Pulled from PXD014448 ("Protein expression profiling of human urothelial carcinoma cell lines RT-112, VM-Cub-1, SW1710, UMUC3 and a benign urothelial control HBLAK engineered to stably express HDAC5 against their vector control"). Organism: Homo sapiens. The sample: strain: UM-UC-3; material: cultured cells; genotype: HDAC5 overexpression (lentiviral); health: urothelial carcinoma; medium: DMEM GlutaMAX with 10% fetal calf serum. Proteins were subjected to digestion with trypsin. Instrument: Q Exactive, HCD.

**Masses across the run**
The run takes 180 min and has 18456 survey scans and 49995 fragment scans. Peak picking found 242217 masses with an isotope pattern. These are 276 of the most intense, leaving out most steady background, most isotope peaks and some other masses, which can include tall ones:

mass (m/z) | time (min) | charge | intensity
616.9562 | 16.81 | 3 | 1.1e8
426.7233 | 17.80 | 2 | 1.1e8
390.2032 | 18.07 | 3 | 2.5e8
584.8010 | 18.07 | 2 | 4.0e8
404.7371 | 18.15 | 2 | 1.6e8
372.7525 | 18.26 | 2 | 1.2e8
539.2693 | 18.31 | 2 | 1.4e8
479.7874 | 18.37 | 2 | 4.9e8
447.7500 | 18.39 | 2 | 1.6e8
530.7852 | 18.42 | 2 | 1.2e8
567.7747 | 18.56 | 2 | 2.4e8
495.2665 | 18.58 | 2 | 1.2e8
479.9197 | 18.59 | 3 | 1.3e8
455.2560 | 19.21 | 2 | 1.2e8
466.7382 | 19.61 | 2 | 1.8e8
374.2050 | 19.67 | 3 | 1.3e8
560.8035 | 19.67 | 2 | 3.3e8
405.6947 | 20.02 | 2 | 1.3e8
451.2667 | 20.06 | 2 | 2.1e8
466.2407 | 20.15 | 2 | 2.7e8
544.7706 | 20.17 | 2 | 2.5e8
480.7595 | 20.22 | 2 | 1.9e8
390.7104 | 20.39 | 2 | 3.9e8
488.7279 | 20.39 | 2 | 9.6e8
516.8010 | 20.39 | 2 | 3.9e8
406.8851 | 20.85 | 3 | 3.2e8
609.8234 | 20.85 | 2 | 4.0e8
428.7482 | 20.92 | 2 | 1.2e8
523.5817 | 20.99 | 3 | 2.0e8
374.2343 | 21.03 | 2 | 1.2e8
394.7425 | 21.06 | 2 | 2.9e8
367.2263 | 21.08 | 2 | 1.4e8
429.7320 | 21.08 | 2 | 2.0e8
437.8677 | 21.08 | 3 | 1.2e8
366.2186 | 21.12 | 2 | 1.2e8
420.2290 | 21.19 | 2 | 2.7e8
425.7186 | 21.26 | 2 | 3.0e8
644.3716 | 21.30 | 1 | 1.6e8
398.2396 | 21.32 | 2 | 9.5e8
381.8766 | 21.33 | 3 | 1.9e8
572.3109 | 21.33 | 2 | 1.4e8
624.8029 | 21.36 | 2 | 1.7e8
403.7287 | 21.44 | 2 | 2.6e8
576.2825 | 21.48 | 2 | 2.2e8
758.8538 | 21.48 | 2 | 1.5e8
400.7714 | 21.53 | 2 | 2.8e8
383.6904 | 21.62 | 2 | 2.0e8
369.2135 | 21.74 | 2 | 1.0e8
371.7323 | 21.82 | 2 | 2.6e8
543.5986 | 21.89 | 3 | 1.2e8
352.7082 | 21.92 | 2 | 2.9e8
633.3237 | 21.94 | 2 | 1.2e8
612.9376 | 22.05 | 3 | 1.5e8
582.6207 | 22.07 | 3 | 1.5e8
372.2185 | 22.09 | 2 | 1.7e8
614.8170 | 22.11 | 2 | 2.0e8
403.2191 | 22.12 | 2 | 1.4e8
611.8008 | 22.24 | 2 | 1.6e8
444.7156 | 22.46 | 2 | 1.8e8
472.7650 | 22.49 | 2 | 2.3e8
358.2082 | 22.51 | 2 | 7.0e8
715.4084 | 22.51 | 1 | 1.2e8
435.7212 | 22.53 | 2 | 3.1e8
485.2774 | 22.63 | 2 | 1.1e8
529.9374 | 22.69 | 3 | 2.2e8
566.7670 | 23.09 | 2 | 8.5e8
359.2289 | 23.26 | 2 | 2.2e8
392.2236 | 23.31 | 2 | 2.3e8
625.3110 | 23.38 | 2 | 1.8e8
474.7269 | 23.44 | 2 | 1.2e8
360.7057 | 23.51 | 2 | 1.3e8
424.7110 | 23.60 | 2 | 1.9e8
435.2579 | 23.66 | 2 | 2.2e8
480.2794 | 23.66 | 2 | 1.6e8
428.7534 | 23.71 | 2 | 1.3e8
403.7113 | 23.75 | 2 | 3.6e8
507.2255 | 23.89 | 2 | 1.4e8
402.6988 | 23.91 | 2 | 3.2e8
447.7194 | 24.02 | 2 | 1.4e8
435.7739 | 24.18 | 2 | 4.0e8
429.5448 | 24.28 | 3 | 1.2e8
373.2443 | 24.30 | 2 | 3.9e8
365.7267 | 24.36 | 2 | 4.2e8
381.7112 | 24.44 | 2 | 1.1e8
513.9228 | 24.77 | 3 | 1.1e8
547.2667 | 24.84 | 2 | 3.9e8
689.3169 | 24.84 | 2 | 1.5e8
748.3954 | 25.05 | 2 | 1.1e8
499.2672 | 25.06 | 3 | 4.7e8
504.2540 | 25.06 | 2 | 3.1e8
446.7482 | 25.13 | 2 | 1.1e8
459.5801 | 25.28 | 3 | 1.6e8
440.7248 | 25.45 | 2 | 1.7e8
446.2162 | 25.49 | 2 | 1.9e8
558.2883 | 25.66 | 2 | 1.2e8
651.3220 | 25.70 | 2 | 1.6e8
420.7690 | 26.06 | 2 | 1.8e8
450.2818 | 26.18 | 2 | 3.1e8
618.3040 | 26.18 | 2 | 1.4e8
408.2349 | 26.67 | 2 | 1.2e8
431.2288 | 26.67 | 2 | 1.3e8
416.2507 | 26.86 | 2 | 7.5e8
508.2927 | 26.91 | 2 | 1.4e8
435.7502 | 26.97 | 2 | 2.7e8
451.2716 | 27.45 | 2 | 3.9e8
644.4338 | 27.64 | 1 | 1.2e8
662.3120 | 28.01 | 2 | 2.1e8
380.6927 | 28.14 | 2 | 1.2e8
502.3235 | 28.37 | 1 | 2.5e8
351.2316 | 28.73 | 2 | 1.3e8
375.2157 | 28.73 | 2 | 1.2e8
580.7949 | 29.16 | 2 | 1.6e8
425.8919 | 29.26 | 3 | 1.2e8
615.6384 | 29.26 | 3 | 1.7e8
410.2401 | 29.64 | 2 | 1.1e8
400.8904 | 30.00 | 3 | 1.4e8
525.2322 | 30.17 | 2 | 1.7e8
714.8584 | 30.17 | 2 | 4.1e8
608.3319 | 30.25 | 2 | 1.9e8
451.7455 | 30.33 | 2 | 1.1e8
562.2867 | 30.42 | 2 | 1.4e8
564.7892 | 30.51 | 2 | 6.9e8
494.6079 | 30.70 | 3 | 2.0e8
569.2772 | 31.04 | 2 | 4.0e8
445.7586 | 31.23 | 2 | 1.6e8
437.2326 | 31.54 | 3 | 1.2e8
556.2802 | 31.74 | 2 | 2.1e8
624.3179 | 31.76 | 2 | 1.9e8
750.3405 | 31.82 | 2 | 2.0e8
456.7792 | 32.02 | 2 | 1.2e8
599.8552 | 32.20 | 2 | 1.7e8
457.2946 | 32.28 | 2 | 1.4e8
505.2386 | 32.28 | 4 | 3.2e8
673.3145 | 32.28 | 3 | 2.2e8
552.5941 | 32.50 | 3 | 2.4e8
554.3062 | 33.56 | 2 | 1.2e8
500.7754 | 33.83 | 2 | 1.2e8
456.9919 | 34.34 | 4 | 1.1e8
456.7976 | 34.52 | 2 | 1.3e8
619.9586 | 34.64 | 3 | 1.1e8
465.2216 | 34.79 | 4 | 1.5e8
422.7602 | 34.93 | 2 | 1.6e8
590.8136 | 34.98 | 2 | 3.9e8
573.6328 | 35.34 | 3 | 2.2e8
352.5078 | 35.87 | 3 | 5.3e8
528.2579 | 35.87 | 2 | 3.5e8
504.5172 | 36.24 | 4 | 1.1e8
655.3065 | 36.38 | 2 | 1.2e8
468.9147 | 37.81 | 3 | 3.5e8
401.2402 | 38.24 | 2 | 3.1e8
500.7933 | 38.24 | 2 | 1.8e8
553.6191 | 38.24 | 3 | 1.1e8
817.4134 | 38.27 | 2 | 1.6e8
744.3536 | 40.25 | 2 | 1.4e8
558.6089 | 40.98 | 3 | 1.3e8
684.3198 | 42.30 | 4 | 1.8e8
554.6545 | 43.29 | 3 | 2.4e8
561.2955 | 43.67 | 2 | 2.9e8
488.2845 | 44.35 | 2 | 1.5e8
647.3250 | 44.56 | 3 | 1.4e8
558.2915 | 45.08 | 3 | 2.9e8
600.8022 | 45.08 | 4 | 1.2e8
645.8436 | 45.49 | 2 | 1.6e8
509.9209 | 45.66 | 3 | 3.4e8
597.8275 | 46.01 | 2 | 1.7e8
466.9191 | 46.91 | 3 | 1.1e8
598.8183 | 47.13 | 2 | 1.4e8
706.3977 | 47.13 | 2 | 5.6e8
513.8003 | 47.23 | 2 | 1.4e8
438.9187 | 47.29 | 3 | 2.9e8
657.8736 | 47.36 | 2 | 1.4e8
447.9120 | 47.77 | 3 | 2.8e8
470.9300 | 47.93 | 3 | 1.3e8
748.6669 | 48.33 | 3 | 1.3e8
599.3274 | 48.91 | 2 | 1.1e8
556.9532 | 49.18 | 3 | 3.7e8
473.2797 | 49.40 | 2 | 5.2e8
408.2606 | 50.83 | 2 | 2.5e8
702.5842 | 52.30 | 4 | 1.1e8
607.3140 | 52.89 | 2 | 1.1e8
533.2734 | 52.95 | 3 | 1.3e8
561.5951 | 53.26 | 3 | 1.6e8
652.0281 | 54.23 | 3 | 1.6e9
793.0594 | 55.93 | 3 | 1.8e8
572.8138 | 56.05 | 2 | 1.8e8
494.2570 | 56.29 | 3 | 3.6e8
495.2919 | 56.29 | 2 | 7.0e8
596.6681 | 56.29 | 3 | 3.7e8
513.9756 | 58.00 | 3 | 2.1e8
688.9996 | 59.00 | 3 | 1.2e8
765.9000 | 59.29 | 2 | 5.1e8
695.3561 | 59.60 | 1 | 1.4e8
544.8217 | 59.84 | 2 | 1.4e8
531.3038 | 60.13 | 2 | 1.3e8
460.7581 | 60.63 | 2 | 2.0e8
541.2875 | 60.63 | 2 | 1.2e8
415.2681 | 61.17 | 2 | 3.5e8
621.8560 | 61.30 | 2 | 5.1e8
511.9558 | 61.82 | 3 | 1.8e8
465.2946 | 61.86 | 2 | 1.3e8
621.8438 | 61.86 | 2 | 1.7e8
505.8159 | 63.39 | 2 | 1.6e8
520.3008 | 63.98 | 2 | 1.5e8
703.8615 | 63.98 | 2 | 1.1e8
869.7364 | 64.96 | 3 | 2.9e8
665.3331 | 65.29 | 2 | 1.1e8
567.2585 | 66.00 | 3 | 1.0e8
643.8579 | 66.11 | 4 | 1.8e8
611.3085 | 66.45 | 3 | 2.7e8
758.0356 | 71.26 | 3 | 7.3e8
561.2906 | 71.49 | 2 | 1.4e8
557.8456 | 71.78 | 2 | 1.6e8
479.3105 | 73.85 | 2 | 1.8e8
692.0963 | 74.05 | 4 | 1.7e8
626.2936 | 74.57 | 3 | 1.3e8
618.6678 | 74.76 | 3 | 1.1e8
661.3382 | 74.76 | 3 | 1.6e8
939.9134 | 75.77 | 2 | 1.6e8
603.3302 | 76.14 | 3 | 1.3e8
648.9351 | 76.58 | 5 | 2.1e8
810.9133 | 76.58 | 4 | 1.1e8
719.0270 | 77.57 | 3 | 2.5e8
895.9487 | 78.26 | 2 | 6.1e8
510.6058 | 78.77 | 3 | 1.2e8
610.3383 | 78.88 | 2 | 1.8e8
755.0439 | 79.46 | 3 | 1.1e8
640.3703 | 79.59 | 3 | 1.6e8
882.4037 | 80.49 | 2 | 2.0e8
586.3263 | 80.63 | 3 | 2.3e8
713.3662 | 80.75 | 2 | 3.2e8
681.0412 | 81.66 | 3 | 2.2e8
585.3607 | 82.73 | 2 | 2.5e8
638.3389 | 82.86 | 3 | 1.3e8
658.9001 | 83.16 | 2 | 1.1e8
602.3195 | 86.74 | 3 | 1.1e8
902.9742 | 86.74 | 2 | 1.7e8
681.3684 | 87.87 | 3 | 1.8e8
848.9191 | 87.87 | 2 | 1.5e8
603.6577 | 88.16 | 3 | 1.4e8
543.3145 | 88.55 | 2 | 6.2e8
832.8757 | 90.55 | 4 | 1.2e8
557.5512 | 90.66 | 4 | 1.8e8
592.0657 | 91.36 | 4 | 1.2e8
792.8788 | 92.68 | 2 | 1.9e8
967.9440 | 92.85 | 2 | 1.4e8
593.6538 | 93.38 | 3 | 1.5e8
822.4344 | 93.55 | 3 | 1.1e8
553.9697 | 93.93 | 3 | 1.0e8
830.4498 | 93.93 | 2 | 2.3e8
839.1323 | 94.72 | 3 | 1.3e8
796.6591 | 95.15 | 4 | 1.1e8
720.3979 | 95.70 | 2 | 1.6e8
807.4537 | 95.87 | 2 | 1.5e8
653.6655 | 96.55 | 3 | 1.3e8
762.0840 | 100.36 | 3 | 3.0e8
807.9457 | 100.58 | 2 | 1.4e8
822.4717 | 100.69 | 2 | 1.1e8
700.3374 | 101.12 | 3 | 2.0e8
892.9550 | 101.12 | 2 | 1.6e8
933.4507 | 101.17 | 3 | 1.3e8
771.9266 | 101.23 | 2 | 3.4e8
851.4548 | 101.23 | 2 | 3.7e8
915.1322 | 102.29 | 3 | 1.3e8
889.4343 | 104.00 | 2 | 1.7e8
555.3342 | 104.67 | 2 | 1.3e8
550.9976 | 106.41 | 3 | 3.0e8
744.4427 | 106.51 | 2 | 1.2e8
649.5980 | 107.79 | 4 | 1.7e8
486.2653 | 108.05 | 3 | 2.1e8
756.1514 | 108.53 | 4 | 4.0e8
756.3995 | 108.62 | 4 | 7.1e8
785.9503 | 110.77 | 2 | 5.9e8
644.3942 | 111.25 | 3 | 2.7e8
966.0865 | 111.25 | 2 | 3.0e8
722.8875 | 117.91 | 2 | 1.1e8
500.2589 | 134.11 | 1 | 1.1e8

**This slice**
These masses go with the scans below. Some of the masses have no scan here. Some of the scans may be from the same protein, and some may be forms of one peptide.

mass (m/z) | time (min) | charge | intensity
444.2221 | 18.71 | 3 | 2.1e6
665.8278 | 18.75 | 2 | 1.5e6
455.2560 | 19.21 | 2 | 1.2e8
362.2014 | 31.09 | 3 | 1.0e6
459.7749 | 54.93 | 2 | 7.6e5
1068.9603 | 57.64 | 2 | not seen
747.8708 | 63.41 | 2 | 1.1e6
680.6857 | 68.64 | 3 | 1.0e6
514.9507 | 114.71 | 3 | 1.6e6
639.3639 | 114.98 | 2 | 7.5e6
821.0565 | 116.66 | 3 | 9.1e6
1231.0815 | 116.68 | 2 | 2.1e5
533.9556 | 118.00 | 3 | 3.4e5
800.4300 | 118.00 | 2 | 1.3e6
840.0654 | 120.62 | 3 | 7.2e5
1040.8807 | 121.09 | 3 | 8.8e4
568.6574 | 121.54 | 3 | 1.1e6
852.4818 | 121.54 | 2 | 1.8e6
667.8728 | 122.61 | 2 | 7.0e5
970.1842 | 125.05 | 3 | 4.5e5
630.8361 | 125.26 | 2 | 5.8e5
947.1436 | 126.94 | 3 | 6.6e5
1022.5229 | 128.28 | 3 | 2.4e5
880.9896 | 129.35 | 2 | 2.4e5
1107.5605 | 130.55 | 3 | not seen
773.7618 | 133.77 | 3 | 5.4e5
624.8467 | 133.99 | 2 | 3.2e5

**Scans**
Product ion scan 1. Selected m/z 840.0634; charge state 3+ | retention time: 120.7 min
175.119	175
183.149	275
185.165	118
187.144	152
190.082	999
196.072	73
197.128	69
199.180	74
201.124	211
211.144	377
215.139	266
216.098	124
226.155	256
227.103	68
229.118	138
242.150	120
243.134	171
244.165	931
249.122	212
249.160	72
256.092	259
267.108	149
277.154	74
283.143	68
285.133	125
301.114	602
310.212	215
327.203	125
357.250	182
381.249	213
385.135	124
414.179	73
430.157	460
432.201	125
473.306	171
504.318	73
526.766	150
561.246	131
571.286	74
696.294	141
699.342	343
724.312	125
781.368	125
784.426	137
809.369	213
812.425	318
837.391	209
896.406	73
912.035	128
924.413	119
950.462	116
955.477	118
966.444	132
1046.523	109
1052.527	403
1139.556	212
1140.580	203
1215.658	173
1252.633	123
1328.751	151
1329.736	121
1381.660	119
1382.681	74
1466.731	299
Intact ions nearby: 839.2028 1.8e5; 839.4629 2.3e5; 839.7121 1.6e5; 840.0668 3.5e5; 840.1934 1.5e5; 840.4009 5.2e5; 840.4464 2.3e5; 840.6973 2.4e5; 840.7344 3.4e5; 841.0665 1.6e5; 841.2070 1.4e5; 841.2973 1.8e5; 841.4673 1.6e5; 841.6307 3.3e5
Annotation: 226.155 = y2-H2O+, 244.165 = y2+, 301.114 = b2+, 357.250 = y3+, 414.179 = FHE internal, 430.157 = b3+, 432.201 = FFH internal, 504.318 = y4+, 526.766 = y9++, 561.246 = FFHE internal, 955.477 = y8+, 1052.527 = y9+, 1139.556 = y10+, 1252.633 = y11+
Putative peptide: (+57.02)-DQELYFFHELSPGSC(+57.02)FFLPK, probability 75%
From: Threonine--tRNA ligase 1, cytoplasmic (TARS1, P26639), if the peptide is right

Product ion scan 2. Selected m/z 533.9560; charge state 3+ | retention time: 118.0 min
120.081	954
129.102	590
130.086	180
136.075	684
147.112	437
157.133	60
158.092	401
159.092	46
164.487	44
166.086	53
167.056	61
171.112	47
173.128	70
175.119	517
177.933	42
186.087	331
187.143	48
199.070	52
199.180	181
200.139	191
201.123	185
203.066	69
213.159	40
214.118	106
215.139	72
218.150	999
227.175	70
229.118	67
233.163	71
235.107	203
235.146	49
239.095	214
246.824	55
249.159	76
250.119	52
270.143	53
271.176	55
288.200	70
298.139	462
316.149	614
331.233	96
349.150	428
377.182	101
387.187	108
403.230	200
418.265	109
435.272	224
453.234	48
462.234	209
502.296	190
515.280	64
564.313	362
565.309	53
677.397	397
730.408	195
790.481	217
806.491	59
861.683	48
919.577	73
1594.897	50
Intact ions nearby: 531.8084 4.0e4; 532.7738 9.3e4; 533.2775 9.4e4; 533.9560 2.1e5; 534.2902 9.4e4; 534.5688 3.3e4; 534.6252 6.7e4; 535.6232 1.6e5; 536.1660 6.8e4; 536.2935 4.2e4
Annotation: 120.081 = imm F, 136.075 = imm Y, 158.092 = a2+, 175.119 = y1+, 186.087 = b2+, 199.180 = LI-CO internal, 227.175 = LI internal, 235.107 = AY internal, 271.176 = y2-NH3+, 288.200 = y2+, 349.150 = b3+, 435.272 = y3+, 462.234 = b4+, 564.313 = y4+, 677.397 = y5+, 790.481 = y6+
Putative peptide: (+57.02)-GAYIYNALIEFIR, probability 75%
From: Threonine--tRNA ligase 1, cytoplasmic (TARS1, P26639), if the peptide is right

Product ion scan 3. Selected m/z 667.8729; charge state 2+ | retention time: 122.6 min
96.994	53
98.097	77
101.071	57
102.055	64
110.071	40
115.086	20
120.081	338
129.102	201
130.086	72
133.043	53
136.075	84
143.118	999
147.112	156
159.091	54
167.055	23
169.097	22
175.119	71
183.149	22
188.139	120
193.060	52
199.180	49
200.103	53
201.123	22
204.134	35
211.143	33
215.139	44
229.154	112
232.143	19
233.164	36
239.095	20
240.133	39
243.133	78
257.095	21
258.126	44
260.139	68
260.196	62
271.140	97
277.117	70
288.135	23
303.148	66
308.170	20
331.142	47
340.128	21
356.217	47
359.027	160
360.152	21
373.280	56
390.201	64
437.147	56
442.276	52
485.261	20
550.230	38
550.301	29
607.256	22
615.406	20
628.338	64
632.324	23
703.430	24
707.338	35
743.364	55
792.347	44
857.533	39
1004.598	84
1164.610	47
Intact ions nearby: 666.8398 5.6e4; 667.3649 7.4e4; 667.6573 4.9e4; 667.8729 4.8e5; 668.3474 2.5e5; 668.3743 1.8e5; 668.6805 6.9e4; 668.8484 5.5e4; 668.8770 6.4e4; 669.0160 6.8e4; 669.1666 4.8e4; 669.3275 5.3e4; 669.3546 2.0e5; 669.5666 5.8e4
Annotation: 102.055 = imm E, 120.081 = imm F, 129.102 = y1-H2O+, 130.086 = y1-NH3+, 133.043 = imm C(cam), 143.118 = a1+, 147.112 = y1+, 215.139 = EL-CO internal, 243.133 = EL internal, 260.196 = y2+, 277.117 = FE internal, 303.148 = a2+, 331.142 = b2+, 356.217 = ELL internal, 373.280 = y3+, 390.201 = FEL internal, 437.147 = C(+57.02)FE internal, 485.261 = ELLE internal, 550.230 = C(+57.02)FEL internal, 607.256 = b4+, 615.406 = y5+, 857.533 = y7+, 1004.598 = y8+
Putative peptide: (+57.02)-IC(+57.02)FELLELLK, probability 75%
From: Splicing factor 3B subunit 1 (SF3B1, O75533), if the peptide is right

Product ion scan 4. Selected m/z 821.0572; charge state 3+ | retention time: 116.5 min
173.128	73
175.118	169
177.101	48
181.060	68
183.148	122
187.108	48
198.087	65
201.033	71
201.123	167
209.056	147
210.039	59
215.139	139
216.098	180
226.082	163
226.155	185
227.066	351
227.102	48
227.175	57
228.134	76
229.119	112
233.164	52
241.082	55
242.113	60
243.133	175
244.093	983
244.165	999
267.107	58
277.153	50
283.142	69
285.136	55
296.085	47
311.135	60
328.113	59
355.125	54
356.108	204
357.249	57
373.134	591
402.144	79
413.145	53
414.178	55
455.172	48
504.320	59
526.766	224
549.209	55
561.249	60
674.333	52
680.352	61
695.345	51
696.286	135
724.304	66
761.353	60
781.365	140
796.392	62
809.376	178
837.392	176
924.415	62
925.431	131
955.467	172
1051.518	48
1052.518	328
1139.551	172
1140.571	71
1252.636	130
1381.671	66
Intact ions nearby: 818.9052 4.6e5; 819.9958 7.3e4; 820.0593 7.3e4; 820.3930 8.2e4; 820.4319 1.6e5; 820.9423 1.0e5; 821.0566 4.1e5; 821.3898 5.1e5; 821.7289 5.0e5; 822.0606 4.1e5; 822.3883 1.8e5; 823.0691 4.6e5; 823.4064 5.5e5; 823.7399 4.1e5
Annotation: 173.128 = LS-CO internal, 201.123 = LS internal, 215.139 = EL-CO internal, 216.098 = a2+, 226.082 = b2-H2O+, 226.155 = y2-H2O+, 227.066 = b2-NH3+, 242.113 = SPG internal, 243.133 = EL internal, 244.093 = b2+, 244.165 = y2+, 267.107 = HE internal, 277.153 = LY internal, 285.136 = FH internal, 355.125 = b3-H2O+, 356.108 = b3-NH3+, 357.249 = y3+, 373.134 = b3+, 402.144 = PGSC(+57.02) internal, 414.178 = FHE internal, 455.172 = C(+57.02)FF internal, 504.320 = y4+, 526.766 = y9++, 549.209 = PGSC(+57.02)F internal, 955.467 = y8+, 1052.518 = y9+, 1139.551 = y10+, 1252.636 = y11+, 1381.671 = y12+
Putative peptide: DQELYFFHELSPGSC(+57.02)FFLPK, probability 99%
From: Threonine--tRNA ligase 1, cytoplasmic (TARS1, P26639)

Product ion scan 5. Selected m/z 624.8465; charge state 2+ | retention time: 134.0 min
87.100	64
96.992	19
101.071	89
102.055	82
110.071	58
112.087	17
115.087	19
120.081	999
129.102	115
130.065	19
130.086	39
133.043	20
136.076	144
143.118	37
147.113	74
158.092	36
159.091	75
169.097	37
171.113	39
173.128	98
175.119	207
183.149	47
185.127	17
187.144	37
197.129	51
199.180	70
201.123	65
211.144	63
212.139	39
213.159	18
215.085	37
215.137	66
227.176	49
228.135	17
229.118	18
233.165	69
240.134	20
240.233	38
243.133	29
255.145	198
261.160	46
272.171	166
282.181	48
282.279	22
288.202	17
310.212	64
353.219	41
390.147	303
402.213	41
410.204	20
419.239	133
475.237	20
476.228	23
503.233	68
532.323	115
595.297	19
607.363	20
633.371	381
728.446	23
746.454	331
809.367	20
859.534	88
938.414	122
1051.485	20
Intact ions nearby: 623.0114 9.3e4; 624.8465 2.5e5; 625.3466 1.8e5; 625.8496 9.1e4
Annotation: 112.087 = imm R-NH3, 120.081 = imm F, 158.092 = y1-NH3+, 175.119 = y1+, 187.144 = LT-CO internal, 197.129 = LT-H2O internal, 199.180 = LL-CO internal, 215.085 = a2+, 215.137 = LT internal, 227.176 = LL internal, 233.165 = FL-CO internal, 255.145 = y2-NH3+, 261.160 = FL internal, 272.171 = y2+, 390.147 = b3+, 402.213 = y3-NH3+, 419.239 = y3+, 475.237 = a4+, 503.233 = b4+, 532.323 = y4+, 633.371 = y5+, 728.446 = y6-H2O+, 746.454 = y6+, 859.534 = y7+
Putative peptide: C(+39.99)VFLLTLFPR, probability 70%
From: Serine/threonine-protein kinase ATR (ATR, Q13535), if the peptide is right

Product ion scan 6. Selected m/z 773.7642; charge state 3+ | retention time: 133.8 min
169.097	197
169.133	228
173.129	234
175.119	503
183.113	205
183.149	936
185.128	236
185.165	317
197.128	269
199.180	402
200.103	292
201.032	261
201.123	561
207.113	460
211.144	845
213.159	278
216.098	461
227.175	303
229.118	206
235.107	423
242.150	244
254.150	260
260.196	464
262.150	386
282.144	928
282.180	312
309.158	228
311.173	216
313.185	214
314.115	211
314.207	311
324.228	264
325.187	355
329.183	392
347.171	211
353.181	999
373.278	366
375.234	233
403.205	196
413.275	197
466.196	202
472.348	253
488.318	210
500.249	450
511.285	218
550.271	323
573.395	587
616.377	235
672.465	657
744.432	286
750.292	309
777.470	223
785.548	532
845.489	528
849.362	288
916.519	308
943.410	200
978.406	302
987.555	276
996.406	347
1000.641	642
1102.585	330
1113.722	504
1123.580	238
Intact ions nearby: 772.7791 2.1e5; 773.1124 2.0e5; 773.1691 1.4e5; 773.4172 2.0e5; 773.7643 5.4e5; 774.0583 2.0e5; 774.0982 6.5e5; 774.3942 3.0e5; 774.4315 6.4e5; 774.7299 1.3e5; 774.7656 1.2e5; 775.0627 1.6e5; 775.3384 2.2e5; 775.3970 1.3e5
Annotation: 207.113 = a2+, 235.107 = b2+, 260.196 = y2+, 311.173 = ISQ-H2O internal, 314.207 = IIS internal, 324.228 = PII internal, 329.183 = ISQ internal, 373.278 = y3+, 413.275 = LVTV internal, 472.348 = y4+, 573.395 = y5+, 672.465 = y6+, 750.292 = b7-H2O+, 785.548 = y7+, 849.362 = b8-H2O+, 978.406 = b9-H2O+, 996.406 = b9+, 1000.641 = y9+, 1113.722 = y10+
Putative peptide: YATDSETVEPIISQLVTVLLK, probability 99%
From: Serine/threonine-protein kinase ATR (ATR, Q13535)

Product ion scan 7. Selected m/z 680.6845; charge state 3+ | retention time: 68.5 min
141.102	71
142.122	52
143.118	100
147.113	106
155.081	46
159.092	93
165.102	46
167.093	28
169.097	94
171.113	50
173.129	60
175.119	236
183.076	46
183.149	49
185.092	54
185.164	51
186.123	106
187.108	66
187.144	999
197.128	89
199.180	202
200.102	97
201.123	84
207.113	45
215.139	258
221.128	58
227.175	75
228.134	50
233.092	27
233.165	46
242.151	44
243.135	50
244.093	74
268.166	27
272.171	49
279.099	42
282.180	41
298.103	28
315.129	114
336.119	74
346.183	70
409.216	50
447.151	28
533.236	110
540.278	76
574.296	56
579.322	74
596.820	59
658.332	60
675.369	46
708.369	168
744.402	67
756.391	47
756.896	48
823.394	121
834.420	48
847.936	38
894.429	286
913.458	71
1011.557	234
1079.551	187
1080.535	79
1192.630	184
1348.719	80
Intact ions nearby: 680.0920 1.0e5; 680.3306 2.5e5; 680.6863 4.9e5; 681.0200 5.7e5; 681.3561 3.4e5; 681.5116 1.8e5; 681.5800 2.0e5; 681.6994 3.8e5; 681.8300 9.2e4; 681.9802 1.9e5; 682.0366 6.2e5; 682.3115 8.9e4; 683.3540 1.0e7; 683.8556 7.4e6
Annotation: 143.118 = GI-CO internal, 171.113 = GI internal, 173.129 = IS-CO internal, 175.119 = y1+, 187.144 = a2+, 197.128 = b2-H2O+, 200.102 = AQ internal, 201.123 = IS internal, 215.139 = b2+, 244.093 = QD internal, 268.166 = b3-H2O+, 279.099 = DY internal, 315.129 = AQD internal, 336.119 = DYG internal, 409.216 = y3+, 540.278 = y9++, 579.322 = y5+, 596.820 = y10++, 658.332 = b12-NH3++, 708.369 = y6+, 756.391 = y13++, 756.896 = y13++ 13C, 823.394 = y7+, 894.429 = y8+, 913.458 = y16++, 1079.551 = y9+, 1192.630 = y10+, 1348.719 = y12+
Putative peptide: TIAQDYGVLK(+57.02)ADEGISFR, probability 90%
From: Peroxiredoxin-1 (PRDX1, Q06830)

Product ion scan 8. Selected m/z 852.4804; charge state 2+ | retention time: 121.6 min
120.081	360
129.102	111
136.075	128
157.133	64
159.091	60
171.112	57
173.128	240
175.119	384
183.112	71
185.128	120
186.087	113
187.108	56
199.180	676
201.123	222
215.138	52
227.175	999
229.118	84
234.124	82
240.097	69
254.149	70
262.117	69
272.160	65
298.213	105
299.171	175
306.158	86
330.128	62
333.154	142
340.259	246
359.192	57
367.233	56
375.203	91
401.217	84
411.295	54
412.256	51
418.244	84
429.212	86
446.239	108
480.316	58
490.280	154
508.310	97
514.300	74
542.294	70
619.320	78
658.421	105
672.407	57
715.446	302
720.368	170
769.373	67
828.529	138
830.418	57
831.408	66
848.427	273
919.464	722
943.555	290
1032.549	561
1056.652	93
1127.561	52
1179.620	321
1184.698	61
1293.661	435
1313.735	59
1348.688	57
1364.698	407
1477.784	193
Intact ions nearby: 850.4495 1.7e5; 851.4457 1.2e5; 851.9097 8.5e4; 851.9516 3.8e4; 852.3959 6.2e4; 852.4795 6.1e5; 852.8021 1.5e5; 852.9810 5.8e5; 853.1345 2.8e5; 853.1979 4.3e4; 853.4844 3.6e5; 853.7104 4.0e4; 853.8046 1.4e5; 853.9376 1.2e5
Annotation: 120.081 = imm F, 157.133 = LA-CO internal, 175.119 = y1+, 185.128 = LA internal, 186.087 = AN internal, 199.180 = a2+, 227.175 = b2+, 234.124 = NF-CO internal, 262.117 = NF internal, 298.213 = LLA internal, 299.171 = LAN internal, 306.158 = y2+, 333.154 = ANF internal, 340.259 = b3+, 375.203 = NFL internal, 411.295 = b4+, 412.256 = LLAN internal, 446.239 = LANF internal, 490.280 = y4+, 508.310 = b5-NH3+, 619.320 = y5+, 672.407 = b6+, 720.368 = y6+, 830.418 = y7-H2O+, 831.408 = y7-NH3+, 848.427 = y7+, 919.464 = y8+, 1032.549 = y9+, 1179.620 = y10+, 1293.661 = y11+, 1364.698 = y12+, 1477.784 = y13+
Putative peptide: ILLANFLAQTEALMR, probability 99%
From: Glucose-6-phosphate isomerase (GPI, P06744)

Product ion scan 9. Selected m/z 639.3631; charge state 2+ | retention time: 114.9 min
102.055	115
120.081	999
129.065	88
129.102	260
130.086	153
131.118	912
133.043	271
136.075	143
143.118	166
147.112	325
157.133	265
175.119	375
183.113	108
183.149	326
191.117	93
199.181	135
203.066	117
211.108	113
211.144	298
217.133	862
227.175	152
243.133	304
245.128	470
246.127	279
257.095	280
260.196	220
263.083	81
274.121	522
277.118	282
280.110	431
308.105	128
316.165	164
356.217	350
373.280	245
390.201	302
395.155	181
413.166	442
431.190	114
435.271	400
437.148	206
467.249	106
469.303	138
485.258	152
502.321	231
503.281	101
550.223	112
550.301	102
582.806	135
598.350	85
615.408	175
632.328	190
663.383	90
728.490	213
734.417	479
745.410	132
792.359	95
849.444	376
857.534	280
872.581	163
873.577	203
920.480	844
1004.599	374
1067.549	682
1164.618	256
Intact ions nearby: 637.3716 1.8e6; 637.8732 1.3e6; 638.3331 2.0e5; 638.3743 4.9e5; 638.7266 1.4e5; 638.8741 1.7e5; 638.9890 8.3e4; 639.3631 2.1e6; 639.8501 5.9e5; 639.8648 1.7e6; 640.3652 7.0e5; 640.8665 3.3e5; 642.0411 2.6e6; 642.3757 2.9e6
Annotation: 102.055 = imm E, 120.081 = imm F, 129.102 = y1-H2O+, 130.086 = y1-NH3+, 133.043 = imm C(cam), 147.112 = y1+, 246.127 = a2+, 260.196 = y2+, 274.121 = b2+, 356.217 = ELL internal, 373.280 = y3+, 390.201 = FEL internal, 437.148 = C(+57.02)FE internal, 469.303 = LLEL internal, 485.258 = ELLE internal, 502.321 = y4+, 615.408 = y5+, 728.490 = y6+, 857.534 = y7+, 1004.599 = y8+
Putative peptide: IC(+57.02)FELLELLK, probability 99%
From: Splicing factor 3B subunit 1 (SF3B1, O75533)
Likely co-fragmented peptide: IPFADALDLFR (2+), giving 175.119 = y1+, 211.144 = b2+, 435.271 = y3+, 550.301 = y4+, 663.383 = y5+, 734.417 = y6+, 849.444 = y7+, 920.480 = y8+, 1067.549 = y9+

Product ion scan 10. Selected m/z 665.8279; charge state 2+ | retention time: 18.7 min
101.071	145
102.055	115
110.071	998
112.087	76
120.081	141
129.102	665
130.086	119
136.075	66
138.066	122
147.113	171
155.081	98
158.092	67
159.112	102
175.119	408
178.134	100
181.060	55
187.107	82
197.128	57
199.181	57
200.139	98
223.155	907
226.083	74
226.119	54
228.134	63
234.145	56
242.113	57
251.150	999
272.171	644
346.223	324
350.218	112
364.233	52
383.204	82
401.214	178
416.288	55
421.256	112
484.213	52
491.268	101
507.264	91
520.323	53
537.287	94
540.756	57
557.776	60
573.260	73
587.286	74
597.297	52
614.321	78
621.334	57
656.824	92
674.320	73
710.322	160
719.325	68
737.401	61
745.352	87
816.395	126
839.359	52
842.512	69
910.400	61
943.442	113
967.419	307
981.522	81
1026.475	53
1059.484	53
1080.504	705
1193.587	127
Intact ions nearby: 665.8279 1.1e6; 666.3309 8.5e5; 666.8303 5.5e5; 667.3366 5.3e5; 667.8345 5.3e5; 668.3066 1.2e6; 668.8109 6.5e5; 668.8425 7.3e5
Annotation: 102.055 = imm E, 110.071 = imm H, 112.087 = imm R-NH3, 158.092 = y1-NH3+, 175.119 = y1+, 223.155 = a2+, 251.150 = b2+, 272.171 = y2+, 346.223 = b3-H2O+, 364.233 = b3+, 383.204 = y3-H2O+, 401.214 = y3+, 421.256 = b4+, 484.213 = y9++, 540.756 = y10++, 573.260 = y5+, 597.297 = y11++, 621.334 = b6+, 656.824 = parent-H2O++, 710.322 = y6+, 839.359 = y7+, 910.400 = y8+, 967.419 = y9+, 1059.484 = b10+, 1080.504 = y10+, 1193.587 = y11+
Putative peptide: HLLGAEHGDEPR, probability 99%
From: WD repeat-containing protein 18 (WDR18, Q9BV38)

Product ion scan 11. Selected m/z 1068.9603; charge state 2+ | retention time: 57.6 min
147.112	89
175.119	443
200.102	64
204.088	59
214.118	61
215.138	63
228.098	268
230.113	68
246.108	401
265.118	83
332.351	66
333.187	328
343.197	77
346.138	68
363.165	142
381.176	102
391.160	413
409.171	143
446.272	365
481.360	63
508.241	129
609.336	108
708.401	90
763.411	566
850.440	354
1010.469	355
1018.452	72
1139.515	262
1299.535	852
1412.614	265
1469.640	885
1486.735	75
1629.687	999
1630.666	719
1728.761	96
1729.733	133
Annotation: 175.119 = y1+, 228.098 = b3-H2O+, 246.108 = b3+, 265.118 = TY internal, 333.187 = y3+, 381.176 = a4+, 391.160 = b4-H2O+, 409.171 = b4+, 446.272 = y4+, 508.241 = b5+, 609.336 = y5+, 763.411 = y7+, 850.440 = y8+, 1010.469 = y9+, 1139.515 = y10+, 1299.535 = y11+, 1412.614 = y12+, 1469.640 = y13+, 1629.687 = y14+, 1728.761 = y15+
Putative peptide: SGTYVC(+57.02)GLC(+57.02)EC(+57.02)SPGYLGTR, probability 99%
From: Integrin beta-5 (ITGB5, P18084)

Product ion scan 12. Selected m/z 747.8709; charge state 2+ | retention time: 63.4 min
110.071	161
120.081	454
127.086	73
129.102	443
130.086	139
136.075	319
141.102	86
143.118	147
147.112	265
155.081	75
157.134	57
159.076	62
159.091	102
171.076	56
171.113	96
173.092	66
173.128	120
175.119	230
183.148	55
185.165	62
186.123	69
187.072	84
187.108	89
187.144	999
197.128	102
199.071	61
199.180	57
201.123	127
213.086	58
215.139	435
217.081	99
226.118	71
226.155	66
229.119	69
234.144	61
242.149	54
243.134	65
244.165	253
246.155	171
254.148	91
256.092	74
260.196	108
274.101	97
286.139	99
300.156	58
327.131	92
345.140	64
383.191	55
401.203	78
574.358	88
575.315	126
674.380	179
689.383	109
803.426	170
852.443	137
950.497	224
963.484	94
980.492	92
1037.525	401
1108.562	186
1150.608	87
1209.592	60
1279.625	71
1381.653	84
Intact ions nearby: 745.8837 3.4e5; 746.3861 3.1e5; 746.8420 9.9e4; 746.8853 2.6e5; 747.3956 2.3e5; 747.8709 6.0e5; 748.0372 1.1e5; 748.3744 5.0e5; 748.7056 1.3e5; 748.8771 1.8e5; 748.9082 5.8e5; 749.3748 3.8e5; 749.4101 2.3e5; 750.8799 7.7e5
Annotation: 120.081 = imm F, 143.118 = a2+, 171.113 = b2+, 175.119 = y1+, 246.155 = y2+, 256.092 = GDT-H2O internal, 274.101 = GDT internal, 286.139 = b3+, 345.140 = GDTA internal, 575.315 = y5+, 674.380 = y6+, 803.426 = y7+, 950.497 = y8+, 1037.525 = y9+, 1108.562 = y10+, 1381.653 = y13+
Putative peptide: IGDTASFEVSLEAR, probability 90%
From: Integrin beta-5 (ITGB5, P18084)
Likely co-fragmented peptide: TLEGIQYDNSILK (2+), giving 147.112 = y1+, 215.139 = b2+, 260.196 = y2+, 401.203 = b4+, 574.358 = y5+, 689.383 = y6+, 852.443 = y7+, 1150.608 = y10+

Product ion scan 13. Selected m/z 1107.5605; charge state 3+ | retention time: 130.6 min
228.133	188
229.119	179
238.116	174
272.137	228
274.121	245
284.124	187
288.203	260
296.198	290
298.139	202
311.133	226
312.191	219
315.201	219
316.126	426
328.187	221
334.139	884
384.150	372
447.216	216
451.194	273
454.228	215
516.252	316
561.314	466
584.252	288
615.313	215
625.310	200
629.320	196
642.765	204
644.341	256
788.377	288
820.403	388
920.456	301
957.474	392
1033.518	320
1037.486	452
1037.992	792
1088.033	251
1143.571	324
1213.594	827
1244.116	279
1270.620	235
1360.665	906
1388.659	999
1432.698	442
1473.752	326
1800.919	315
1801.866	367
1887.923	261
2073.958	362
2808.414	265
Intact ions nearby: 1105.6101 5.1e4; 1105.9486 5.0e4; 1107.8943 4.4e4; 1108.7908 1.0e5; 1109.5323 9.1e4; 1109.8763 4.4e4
Annotation: 274.121 = LC(+57.02) internal, 288.203 = y2+, 316.126 = b3-H2O+, 334.139 = b3+, 447.216 = b4+, 561.314 = y4+, 820.403 = y6+, 920.456 = b8+, 957.474 = y7+, 1037.486 = y17++, 1037.992 = y17++ 13C, 1143.571 = y19++, 1213.594 = y9+, 1360.665 = y10+, 1473.752 = y11+, 1800.919 = y14+, 1887.923 = y15+, 2073.958 = y17+
Putative peptide: FEGLC(+57.02)LLSLLVGESPTELFQQHC(+57.02)VSWLR selected as M+2, probability 99%
From: Proline-, glutamic acid- and leucine-rich protein 1 (PELP1, Q8IZL8)

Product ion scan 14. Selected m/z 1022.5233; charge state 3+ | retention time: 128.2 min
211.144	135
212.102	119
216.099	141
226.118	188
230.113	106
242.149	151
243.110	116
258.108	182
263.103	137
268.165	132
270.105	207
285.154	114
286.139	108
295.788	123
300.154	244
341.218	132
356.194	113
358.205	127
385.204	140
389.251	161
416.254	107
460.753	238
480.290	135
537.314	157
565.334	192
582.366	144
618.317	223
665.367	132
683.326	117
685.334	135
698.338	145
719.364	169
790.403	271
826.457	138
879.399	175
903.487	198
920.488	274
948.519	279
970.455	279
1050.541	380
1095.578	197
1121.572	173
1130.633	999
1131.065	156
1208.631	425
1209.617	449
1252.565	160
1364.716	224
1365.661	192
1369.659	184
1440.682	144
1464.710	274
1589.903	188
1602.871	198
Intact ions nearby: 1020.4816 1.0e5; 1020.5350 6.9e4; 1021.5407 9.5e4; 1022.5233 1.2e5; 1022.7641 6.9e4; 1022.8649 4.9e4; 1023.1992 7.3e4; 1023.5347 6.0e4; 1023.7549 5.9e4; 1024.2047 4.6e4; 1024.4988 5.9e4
Annotation: 212.102 = ATG-H2O internal, 216.099 = TGG internal, 230.113 = ATG internal, 243.110 = b3+, 285.154 = GNI internal, 286.139 = GDI internal, 300.154 = LGE internal, 341.218 = NIL internal, 356.194 = b4+, 389.251 = y3+, 565.334 = b6-NH3+, 582.366 = b6+, 618.317 = y6+, 719.364 = y7+, 790.403 = y8+, 903.487 = y9+, 1050.541 = y10+, 1208.631 = y12+, 1364.716 = y14+
Putative peptide: AGNILLGEDGSVQIADFGVSAFLATGGDITR selected as M+1, probability 85%
From: Serine/threonine-protein kinase OSR1 (OXSR1, O95747)

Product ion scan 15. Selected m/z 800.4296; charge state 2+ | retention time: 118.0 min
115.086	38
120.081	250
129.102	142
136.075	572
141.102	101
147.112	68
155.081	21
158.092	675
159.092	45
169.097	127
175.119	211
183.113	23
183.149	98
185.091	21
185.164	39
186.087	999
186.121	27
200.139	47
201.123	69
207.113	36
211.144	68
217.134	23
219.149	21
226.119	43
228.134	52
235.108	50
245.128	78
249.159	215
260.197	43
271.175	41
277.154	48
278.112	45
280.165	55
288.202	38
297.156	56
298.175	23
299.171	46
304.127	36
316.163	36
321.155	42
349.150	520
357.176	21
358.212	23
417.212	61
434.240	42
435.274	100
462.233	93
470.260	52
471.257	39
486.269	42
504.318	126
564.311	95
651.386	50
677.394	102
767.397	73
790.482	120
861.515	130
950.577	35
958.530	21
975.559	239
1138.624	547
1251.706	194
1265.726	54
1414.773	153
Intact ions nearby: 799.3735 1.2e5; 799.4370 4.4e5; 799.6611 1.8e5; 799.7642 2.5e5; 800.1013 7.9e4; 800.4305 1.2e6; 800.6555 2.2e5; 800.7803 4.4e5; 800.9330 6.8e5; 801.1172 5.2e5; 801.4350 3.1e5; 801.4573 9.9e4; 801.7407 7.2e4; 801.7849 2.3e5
Annotation: 120.081 = imm F, 136.075 = imm Y, 158.092 = a2+, 175.119 = y1+, 186.087 = b2+, 207.113 = AY-CO internal, 235.108 = AY internal, 249.159 = YI-CO internal, 271.175 = y2-NH3+, 277.154 = YI internal, 278.112 = YN internal, 288.202 = y2+, 299.171 = NAL internal, 321.155 = a3+, 349.150 = b3+, 434.240 = a4+, 435.274 = y3+, 462.233 = b4+, 564.311 = y4+, 677.394 = y5+, 790.482 = y6+, 861.515 = y7+, 958.530 = y8-NH3+, 975.559 = y8+, 1138.624 = y9+, 1251.706 = y10+, 1414.773 = y11+
Putative peptide: (+57.02)-GAYIYNALIEFIR, probability 70%
From: Threonine--tRNA ligase 1, cytoplasmic (TARS1, P26639), if the peptide is right

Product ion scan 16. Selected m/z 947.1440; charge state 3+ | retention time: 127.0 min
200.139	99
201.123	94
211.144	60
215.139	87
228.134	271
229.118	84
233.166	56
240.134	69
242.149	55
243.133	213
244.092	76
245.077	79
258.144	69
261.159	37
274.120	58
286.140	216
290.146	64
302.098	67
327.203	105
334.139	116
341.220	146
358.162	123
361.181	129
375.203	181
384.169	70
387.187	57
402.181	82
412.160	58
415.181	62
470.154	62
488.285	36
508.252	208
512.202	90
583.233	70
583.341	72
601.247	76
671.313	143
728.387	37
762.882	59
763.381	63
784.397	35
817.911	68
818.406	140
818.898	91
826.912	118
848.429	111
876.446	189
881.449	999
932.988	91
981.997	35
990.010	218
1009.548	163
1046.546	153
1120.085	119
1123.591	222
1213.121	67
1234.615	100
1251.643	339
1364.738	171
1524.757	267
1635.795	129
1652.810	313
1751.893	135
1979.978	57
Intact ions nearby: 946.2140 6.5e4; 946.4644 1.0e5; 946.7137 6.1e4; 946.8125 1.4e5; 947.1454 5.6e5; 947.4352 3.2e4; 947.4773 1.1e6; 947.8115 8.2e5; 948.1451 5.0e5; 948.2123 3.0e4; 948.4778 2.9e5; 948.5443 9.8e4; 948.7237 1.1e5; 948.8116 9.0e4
Annotation: 200.139 = LN-CO internal, 201.123 = DL-CO internal, 211.144 = PL internal, 215.139 = LE-CO internal, 228.134 = LN internal, 229.118 = DL internal, 233.166 = FL-CO internal, 242.149 = IQ internal, 243.133 = LE internal, 245.077 = EN(+0.98) internal, 258.144 = a3+, 261.159 = FL internal, 274.120 = C(+57.02)I internal, 286.140 = b3+, 290.146 = y2+, 327.203 = NLV internal, 334.139 = N(+0.98)AF internal, 341.220 = LNL internal, 358.162 = DLE internal, 361.181 = y3+, 375.203 = FLN internal, 387.187 = a4+, 402.181 = QC(+57.02)I internal, 415.181 = b4+, 488.285 = FLNL internal, 508.252 = y4+, 512.202 = b5-H2O+, 583.233 = b6-H2O+, 601.247 = b6+, 671.313 = y5+, 762.882 = y12++, 763.381 = y12++ 13C, 784.397 = y6+, 817.911 = y13-H2O++, 818.406 = y13-NH3++, 826.912 = y13++, 876.446 = y14++, 881.449 = y7+, 932.988 = y15++, 990.010 = y16++, 1009.548 = y8+, 1046.546 = y17++, 1120.085 = y18++, 1123.591 = y9+, 1213.121 = y20++, 1234.615 = y10-NH3+, 1251.643 = y10+, 1364.738 = y11+, 1524.757 = y12+, 1635.795 = y13-NH3+, 1652.810 = y13+, 1751.893 = y14+
Putative peptide: GDLEN(+0.98)AFLNLVQC(+57.02)IQNKPLYFADR, probability 95%
From: Annexin A2 (ANXA2, P07355)

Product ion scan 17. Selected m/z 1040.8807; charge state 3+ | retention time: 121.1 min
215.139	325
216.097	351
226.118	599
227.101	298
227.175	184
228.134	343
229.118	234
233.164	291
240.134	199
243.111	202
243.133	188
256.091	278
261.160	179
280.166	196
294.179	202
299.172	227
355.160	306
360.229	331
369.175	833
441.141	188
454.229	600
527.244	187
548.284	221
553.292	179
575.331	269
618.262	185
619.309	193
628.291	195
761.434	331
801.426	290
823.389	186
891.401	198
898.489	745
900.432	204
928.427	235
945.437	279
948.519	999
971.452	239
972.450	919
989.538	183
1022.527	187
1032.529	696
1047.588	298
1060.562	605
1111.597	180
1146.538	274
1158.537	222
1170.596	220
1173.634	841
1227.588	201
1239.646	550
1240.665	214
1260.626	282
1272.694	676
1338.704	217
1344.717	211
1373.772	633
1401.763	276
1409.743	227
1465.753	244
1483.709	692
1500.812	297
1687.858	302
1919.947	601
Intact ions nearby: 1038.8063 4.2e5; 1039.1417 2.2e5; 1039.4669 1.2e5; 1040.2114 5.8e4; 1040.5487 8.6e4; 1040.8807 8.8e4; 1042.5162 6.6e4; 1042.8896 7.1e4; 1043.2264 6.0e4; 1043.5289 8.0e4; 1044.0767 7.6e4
Annotation: 360.229 = b3+, 575.331 = y4+, 761.434 = y6+, 898.489 = y7+, 1111.597 = y9+, 1170.596 = b21-H2O++, 1239.646 = y10+, 1338.704 = y11+, 1409.743 = y12+, 1687.858 = y14+, 1919.947 = y16+
Putative peptide: IVFLNTDPSIVMTYDAVQNVHSVWTLR selected as M+2, probability 85%; else IVFLN(+0.98)TDPSIVMTYDAVQNVHSVWTLR selected as M+1, probability 5%
The 1 Da shift has two readings: isotope or deamidation.
From: Anaphase-promoting complex subunit 1 (ANAPC1, Q9H1A4)

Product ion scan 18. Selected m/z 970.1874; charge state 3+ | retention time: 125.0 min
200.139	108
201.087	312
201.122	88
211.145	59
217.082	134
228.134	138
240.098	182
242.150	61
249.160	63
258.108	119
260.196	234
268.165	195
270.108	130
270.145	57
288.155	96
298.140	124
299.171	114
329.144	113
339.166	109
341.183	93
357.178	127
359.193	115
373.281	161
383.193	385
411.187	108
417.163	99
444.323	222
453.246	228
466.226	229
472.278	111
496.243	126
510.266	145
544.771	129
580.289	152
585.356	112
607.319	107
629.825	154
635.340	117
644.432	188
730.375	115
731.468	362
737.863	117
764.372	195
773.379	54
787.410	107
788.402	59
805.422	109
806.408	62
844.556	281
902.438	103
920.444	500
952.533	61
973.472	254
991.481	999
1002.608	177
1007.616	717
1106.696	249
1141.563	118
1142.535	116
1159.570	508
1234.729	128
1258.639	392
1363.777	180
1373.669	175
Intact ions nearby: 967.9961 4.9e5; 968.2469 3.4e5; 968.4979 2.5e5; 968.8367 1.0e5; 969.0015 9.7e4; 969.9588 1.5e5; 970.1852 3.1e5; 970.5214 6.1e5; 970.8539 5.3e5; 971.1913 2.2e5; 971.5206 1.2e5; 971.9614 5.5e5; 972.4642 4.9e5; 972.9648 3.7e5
Annotation: 200.139 = QV-CO internal, 201.087 = AE internal, 201.122 = IS internal, 217.082 = TD internal, 228.134 = QV internal, 240.098 = EQ-H2O internal, 258.108 = EQ internal, 260.196 = y2+, 268.165 = b3+, 270.145 = ISS-H2O internal, 288.155 = ISS internal, 299.171 = LGQ internal, 329.144 = AEQ internal, 339.166 = EQV-H2O internal, 357.178 = EQV internal, 359.193 = SSLA internal, 373.281 = y3+, 383.193 = PAVD internal, 411.187 = PPTD internal, 417.163 = DTAE internal, 444.323 = y4+, 453.246 = b5+, 510.266 = b6+, 607.319 = b7+, 644.432 = y6+, 731.468 = y7+, 787.410 = b9-H2O+, 788.402 = b9-NH3+, 805.422 = b9+, 844.556 = y8+, 902.438 = b10-H2O+, 920.444 = b10+, 973.472 = b11-H2O+, 991.481 = b11+, 1007.616 = y9+, 1106.696 = y10+, 1141.563 = b13-H2O+, 1142.535 = b13-NH3+, 1159.570 = b13+, 1234.729 = y11+, 1258.639 = b14+, 1363.777 = y12+, 1373.669 = b15+
Putative peptide: PGLGQGPPTDAPAVDTAEQVYISSLALLK, probability 99%
From: 26S proteasome non-ATPase regulatory subunit 14 (PSMD14, O00487)

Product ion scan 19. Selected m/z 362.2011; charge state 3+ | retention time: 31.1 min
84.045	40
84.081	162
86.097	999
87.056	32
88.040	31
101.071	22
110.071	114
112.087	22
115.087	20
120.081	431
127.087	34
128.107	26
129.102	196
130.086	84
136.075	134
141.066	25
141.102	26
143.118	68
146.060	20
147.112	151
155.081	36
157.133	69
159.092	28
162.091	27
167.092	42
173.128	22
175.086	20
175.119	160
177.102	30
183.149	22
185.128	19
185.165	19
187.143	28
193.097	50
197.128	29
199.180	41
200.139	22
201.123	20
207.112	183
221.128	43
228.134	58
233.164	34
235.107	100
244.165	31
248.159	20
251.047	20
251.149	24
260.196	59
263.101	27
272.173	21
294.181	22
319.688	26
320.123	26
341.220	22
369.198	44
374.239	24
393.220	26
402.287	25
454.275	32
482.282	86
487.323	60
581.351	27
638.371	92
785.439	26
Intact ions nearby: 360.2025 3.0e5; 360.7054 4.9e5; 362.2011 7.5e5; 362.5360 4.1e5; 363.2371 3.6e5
Annotation: 86.097 = imm L/I, 88.040 = imm D, 110.071 = imm H, 112.087 = imm R-NH3, 120.081 = imm F, 157.133 = a2+, 175.119 = y1+, 185.128 = b2+, 235.107 = DF-CO internal, 263.101 = DF internal, 319.688 = y5++, 320.123 = DFG internal, 369.198 = y2+, 393.220 = y6++, 482.282 = y3+, 581.351 = y4+, 638.371 = y5+, 785.439 = y6+
Putative peptide: LADFGVLH(+57.02)R, probability 75%
From: Threonine--tRNA ligase 1, cytoplasmic (TARS1, P26639), if the peptide is right

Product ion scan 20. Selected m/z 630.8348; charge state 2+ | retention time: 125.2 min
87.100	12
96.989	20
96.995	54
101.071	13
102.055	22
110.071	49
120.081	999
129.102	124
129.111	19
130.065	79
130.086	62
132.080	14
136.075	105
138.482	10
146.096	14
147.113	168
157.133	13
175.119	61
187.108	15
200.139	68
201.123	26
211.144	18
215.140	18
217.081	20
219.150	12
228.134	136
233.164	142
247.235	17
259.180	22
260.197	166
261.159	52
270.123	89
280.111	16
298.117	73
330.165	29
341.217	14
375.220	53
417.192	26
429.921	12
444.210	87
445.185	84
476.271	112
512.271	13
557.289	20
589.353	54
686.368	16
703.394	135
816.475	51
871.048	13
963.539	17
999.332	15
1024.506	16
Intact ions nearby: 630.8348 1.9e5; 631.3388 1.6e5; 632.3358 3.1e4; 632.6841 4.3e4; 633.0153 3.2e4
Annotation: 101.071 = imm Q, 120.081 = imm F, 129.102 = y1-H2O+, 130.086 = y1-NH3+, 147.113 = y1+, 200.139 = IN-CO internal, 215.140 = IT internal, 217.081 = TD internal, 228.134 = IN internal, 233.164 = FI-CO internal, 260.197 = y2+, 261.159 = FI internal, 270.123 = a2+, 280.111 = b2-H2O+, 298.117 = b2+, 330.165 = ITD internal, 341.217 = INI internal, 375.220 = y3+, 417.192 = a3+, 444.210 = NITD internal, 445.185 = b3+, 476.271 = y4+, 589.353 = y5+, 686.368 = y6-NH3+, 703.394 = y6+, 816.475 = y7+, 963.539 = y8+
Putative peptide: (-17.03)-QWFINITDIK, probability 99%
From: Isoleucine--tRNA ligase, mitochondrial (IARS2, Q9NSE4)

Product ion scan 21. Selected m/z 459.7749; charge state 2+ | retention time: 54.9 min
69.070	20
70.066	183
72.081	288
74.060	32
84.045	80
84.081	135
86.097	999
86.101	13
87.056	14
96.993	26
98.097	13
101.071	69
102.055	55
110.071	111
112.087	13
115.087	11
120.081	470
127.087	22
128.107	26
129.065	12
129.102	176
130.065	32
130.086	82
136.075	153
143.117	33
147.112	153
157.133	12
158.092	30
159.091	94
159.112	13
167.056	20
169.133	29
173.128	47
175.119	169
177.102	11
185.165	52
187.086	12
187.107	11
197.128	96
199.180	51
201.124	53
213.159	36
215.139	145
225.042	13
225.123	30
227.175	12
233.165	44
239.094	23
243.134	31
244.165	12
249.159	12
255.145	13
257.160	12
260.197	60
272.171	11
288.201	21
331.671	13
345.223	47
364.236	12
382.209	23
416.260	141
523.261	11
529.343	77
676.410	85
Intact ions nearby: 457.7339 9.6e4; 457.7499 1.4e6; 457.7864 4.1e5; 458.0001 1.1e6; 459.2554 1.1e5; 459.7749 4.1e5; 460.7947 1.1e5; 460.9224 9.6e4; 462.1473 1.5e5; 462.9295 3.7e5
Annotation: 72.081 = imm V, 84.045 = imm E-H2O, 86.097 = imm L/I, 102.055 = a1+, 112.087 = imm R-NH3, 120.081 = imm F, 158.092 = y1-NH3+, 175.119 = y1+, 215.139 = a2+, 225.123 = b2-H2O+, 243.134 = b2+, 257.160 = y2-NH3+, 345.223 = y3+, 416.260 = y4+, 529.343 = y5+, 676.410 = y6+
Putative peptide: ELFLAAVR, probability 99%
From: Peroxisomal targeting signal 1 receptor (PEX5, P50542)

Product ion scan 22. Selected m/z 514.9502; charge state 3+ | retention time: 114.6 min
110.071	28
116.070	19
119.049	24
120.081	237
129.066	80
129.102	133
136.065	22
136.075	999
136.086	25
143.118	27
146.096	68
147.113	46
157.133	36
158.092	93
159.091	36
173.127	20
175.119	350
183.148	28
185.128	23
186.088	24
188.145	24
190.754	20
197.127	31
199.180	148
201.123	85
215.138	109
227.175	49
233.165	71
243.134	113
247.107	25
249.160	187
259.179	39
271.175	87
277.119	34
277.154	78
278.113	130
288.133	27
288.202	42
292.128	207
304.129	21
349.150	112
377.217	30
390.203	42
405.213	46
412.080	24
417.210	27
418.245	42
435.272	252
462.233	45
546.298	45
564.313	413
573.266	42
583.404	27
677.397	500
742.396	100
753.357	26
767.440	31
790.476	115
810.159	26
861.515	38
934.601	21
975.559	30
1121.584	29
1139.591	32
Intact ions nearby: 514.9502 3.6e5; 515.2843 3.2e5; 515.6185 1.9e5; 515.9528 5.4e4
Annotation: 120.081 = imm F, 129.066 = b2+, 136.075 = imm Y, 157.133 = AL-CO internal, 158.092 = y1-NH3+, 175.119 = y1+, 185.128 = AL internal, 186.088 = NA internal, 199.180 = LI-CO internal, 215.138 = IE-CO internal, 227.175 = LI internal, 243.134 = IE internal, 249.160 = YI-CO internal, 271.175 = y2-NH3+, 277.119 = EF internal, 277.154 = YI internal, 278.113 = YN internal, 288.202 = y2+, 292.128 = b3+, 349.150 = YNA internal, 377.217 = a4+, 390.203 = IEF internal, 405.213 = b4+, 418.245 = y3-NH3+, 435.272 = y3+, 462.233 = IYNA internal, 546.298 = y4-H2O+, 564.313 = y4+, 677.397 = y5+, 753.357 = b7+, 790.476 = y6+, 861.515 = y7+, 975.559 = y8+
Putative peptide: GAYIYNALIEFIR, probability 99%
From: Threonine--tRNA ligase 1, cytoplasmic (TARS1, P26639)

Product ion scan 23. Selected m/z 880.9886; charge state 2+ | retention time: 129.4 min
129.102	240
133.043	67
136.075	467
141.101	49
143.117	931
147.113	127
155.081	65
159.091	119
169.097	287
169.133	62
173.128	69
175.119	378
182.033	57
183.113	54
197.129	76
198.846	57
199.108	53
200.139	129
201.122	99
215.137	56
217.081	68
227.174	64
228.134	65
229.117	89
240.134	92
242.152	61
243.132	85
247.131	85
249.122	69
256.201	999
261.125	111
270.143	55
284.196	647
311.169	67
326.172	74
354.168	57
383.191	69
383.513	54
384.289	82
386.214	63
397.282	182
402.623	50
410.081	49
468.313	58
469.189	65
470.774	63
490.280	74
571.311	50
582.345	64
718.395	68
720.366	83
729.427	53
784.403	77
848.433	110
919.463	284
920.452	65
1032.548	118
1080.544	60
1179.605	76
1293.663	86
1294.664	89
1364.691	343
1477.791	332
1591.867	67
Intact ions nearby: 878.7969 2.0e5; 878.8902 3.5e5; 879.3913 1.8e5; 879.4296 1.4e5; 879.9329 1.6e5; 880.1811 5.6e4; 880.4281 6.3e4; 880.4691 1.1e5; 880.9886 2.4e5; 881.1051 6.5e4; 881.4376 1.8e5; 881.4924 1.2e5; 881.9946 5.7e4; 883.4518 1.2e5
Compared with scan 8, the neutral mass is about 57.02 Da heavier. Recurring here: scan 8's y6+, y7+, y8+, y9+, y10+, y11+, y12+ and y13+. Shifted by that mass: that scan's b2+ to 284.196, b3+ to 397.282, b4+ to 468.313, b6+ to 729.427.
Annotation: 143.117 = a1+, 175.119 = y1+, 227.174 = LL internal, 256.201 = a2+, 284.196 = b2+, 397.282 = b3+, 468.313 = b4+, 490.280 = y4+, 720.366 = y6+, 729.427 = b6+, 848.433 = y7+, 919.463 = y8+, 1032.548 = y9+, 1179.605 = y10+, 1293.663 = y11+, 1294.664 = y11+ 13C, 1364.691 = y12+, 1477.791 = y13+
Putative peptide: (+57.02)-ILLANFLAQTEALMR, probability 70%
From: Glucose-6-phosphate isomerase (GPI, P06744), if the peptide is right

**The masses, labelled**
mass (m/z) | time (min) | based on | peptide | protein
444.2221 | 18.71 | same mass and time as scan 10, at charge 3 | HLLGAEHGDEPR | WDR18
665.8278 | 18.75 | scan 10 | HLLGAEHGDEPR | WDR18
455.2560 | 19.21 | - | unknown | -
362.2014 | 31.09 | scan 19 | LADFGVLH(+57.02)R (uncertain) | TARS1, if the peptide is right
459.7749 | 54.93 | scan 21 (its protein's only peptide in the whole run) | ELFLAAVR | PEX5 (rests on one peptide)
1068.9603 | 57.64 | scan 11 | SGTYVC(+57.02)GLC(+57.02)EC(+57.02)SPGYLGTR | ITGB5
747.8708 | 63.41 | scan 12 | IGDTASFEVSLEAR | ITGB5
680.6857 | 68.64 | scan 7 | TIAQDYGVLK(+57.02)ADEGISFR | PRDX1
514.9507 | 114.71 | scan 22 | GAYIYNALIEFIR | TARS1
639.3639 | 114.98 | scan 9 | IC(+57.02)FELLELLK | SF3B1
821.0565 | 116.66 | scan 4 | DQELYFFHELSPGSC(+57.02)FFLPK | TARS1
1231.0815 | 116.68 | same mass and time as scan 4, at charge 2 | DQELYFFHELSPGSC(+57.02)FFLPK | TARS1
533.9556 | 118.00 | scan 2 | (+57.02)-GAYIYNALIEFIR (uncertain) | TARS1, if the peptide is right
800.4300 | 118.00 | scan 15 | (+57.02)-GAYIYNALIEFIR (uncertain) | TARS1, if the peptide is right
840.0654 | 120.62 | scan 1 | (+57.02)-DQELYFFHELSPGSC(+57.02)FFLPK (uncertain) | TARS1, if the peptide is right
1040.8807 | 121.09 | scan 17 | IVFLNTDPSIVMTYDAVQNVHSVWTLR selected as M+2 | ANAPC1
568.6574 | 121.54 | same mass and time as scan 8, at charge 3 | ILLANFLAQTEALMR | GPI
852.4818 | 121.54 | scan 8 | ILLANFLAQTEALMR | GPI
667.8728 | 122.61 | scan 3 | (+57.02)-IC(+57.02)FELLELLK (uncertain) | SF3B1, if the peptide is right
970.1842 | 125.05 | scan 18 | PGLGQGPPTDAPAVDTAEQVYISSLALLK | PSMD14
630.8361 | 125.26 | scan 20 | (-17.03)-QWFINITDIK | IARS2
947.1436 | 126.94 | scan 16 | GDLEN(+0.98)AFLNLVQC(+57.02)IQNKPLYFADR | ANXA2
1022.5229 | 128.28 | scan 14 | AGNILLGEDGSVQIADFGVSAFLATGGDITR selected as M+1 | OXSR1
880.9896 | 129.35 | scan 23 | (+57.02)-ILLANFLAQTEALMR (uncertain) | GPI, if the peptide is right
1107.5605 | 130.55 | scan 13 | FEGLC(+57.02)LLSLLVGESPTELFQQHC(+57.02)VSWLR selected as M+2 | PELP1
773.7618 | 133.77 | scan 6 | YATDSETVEPIISQLVTVLLK | ATR
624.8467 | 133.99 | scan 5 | C(+39.99)VFLLTLFPR (uncertain) | ATR, if the peptide is right

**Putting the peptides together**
- Scans 4 and 22: 2 peptides of Threonine--tRNA ligase 1, cytoplasmic (TARS1, P26639). These scans cover residues 329-361 of its 723 residues. Scans 1, 2, 15 and 19 may belong here too.
- Scans 11 and 12: 2 peptides of Integrin beta-5 (ITGB5, P18084). These scans cover residues 418-431 and 479-497 of its 799 residues.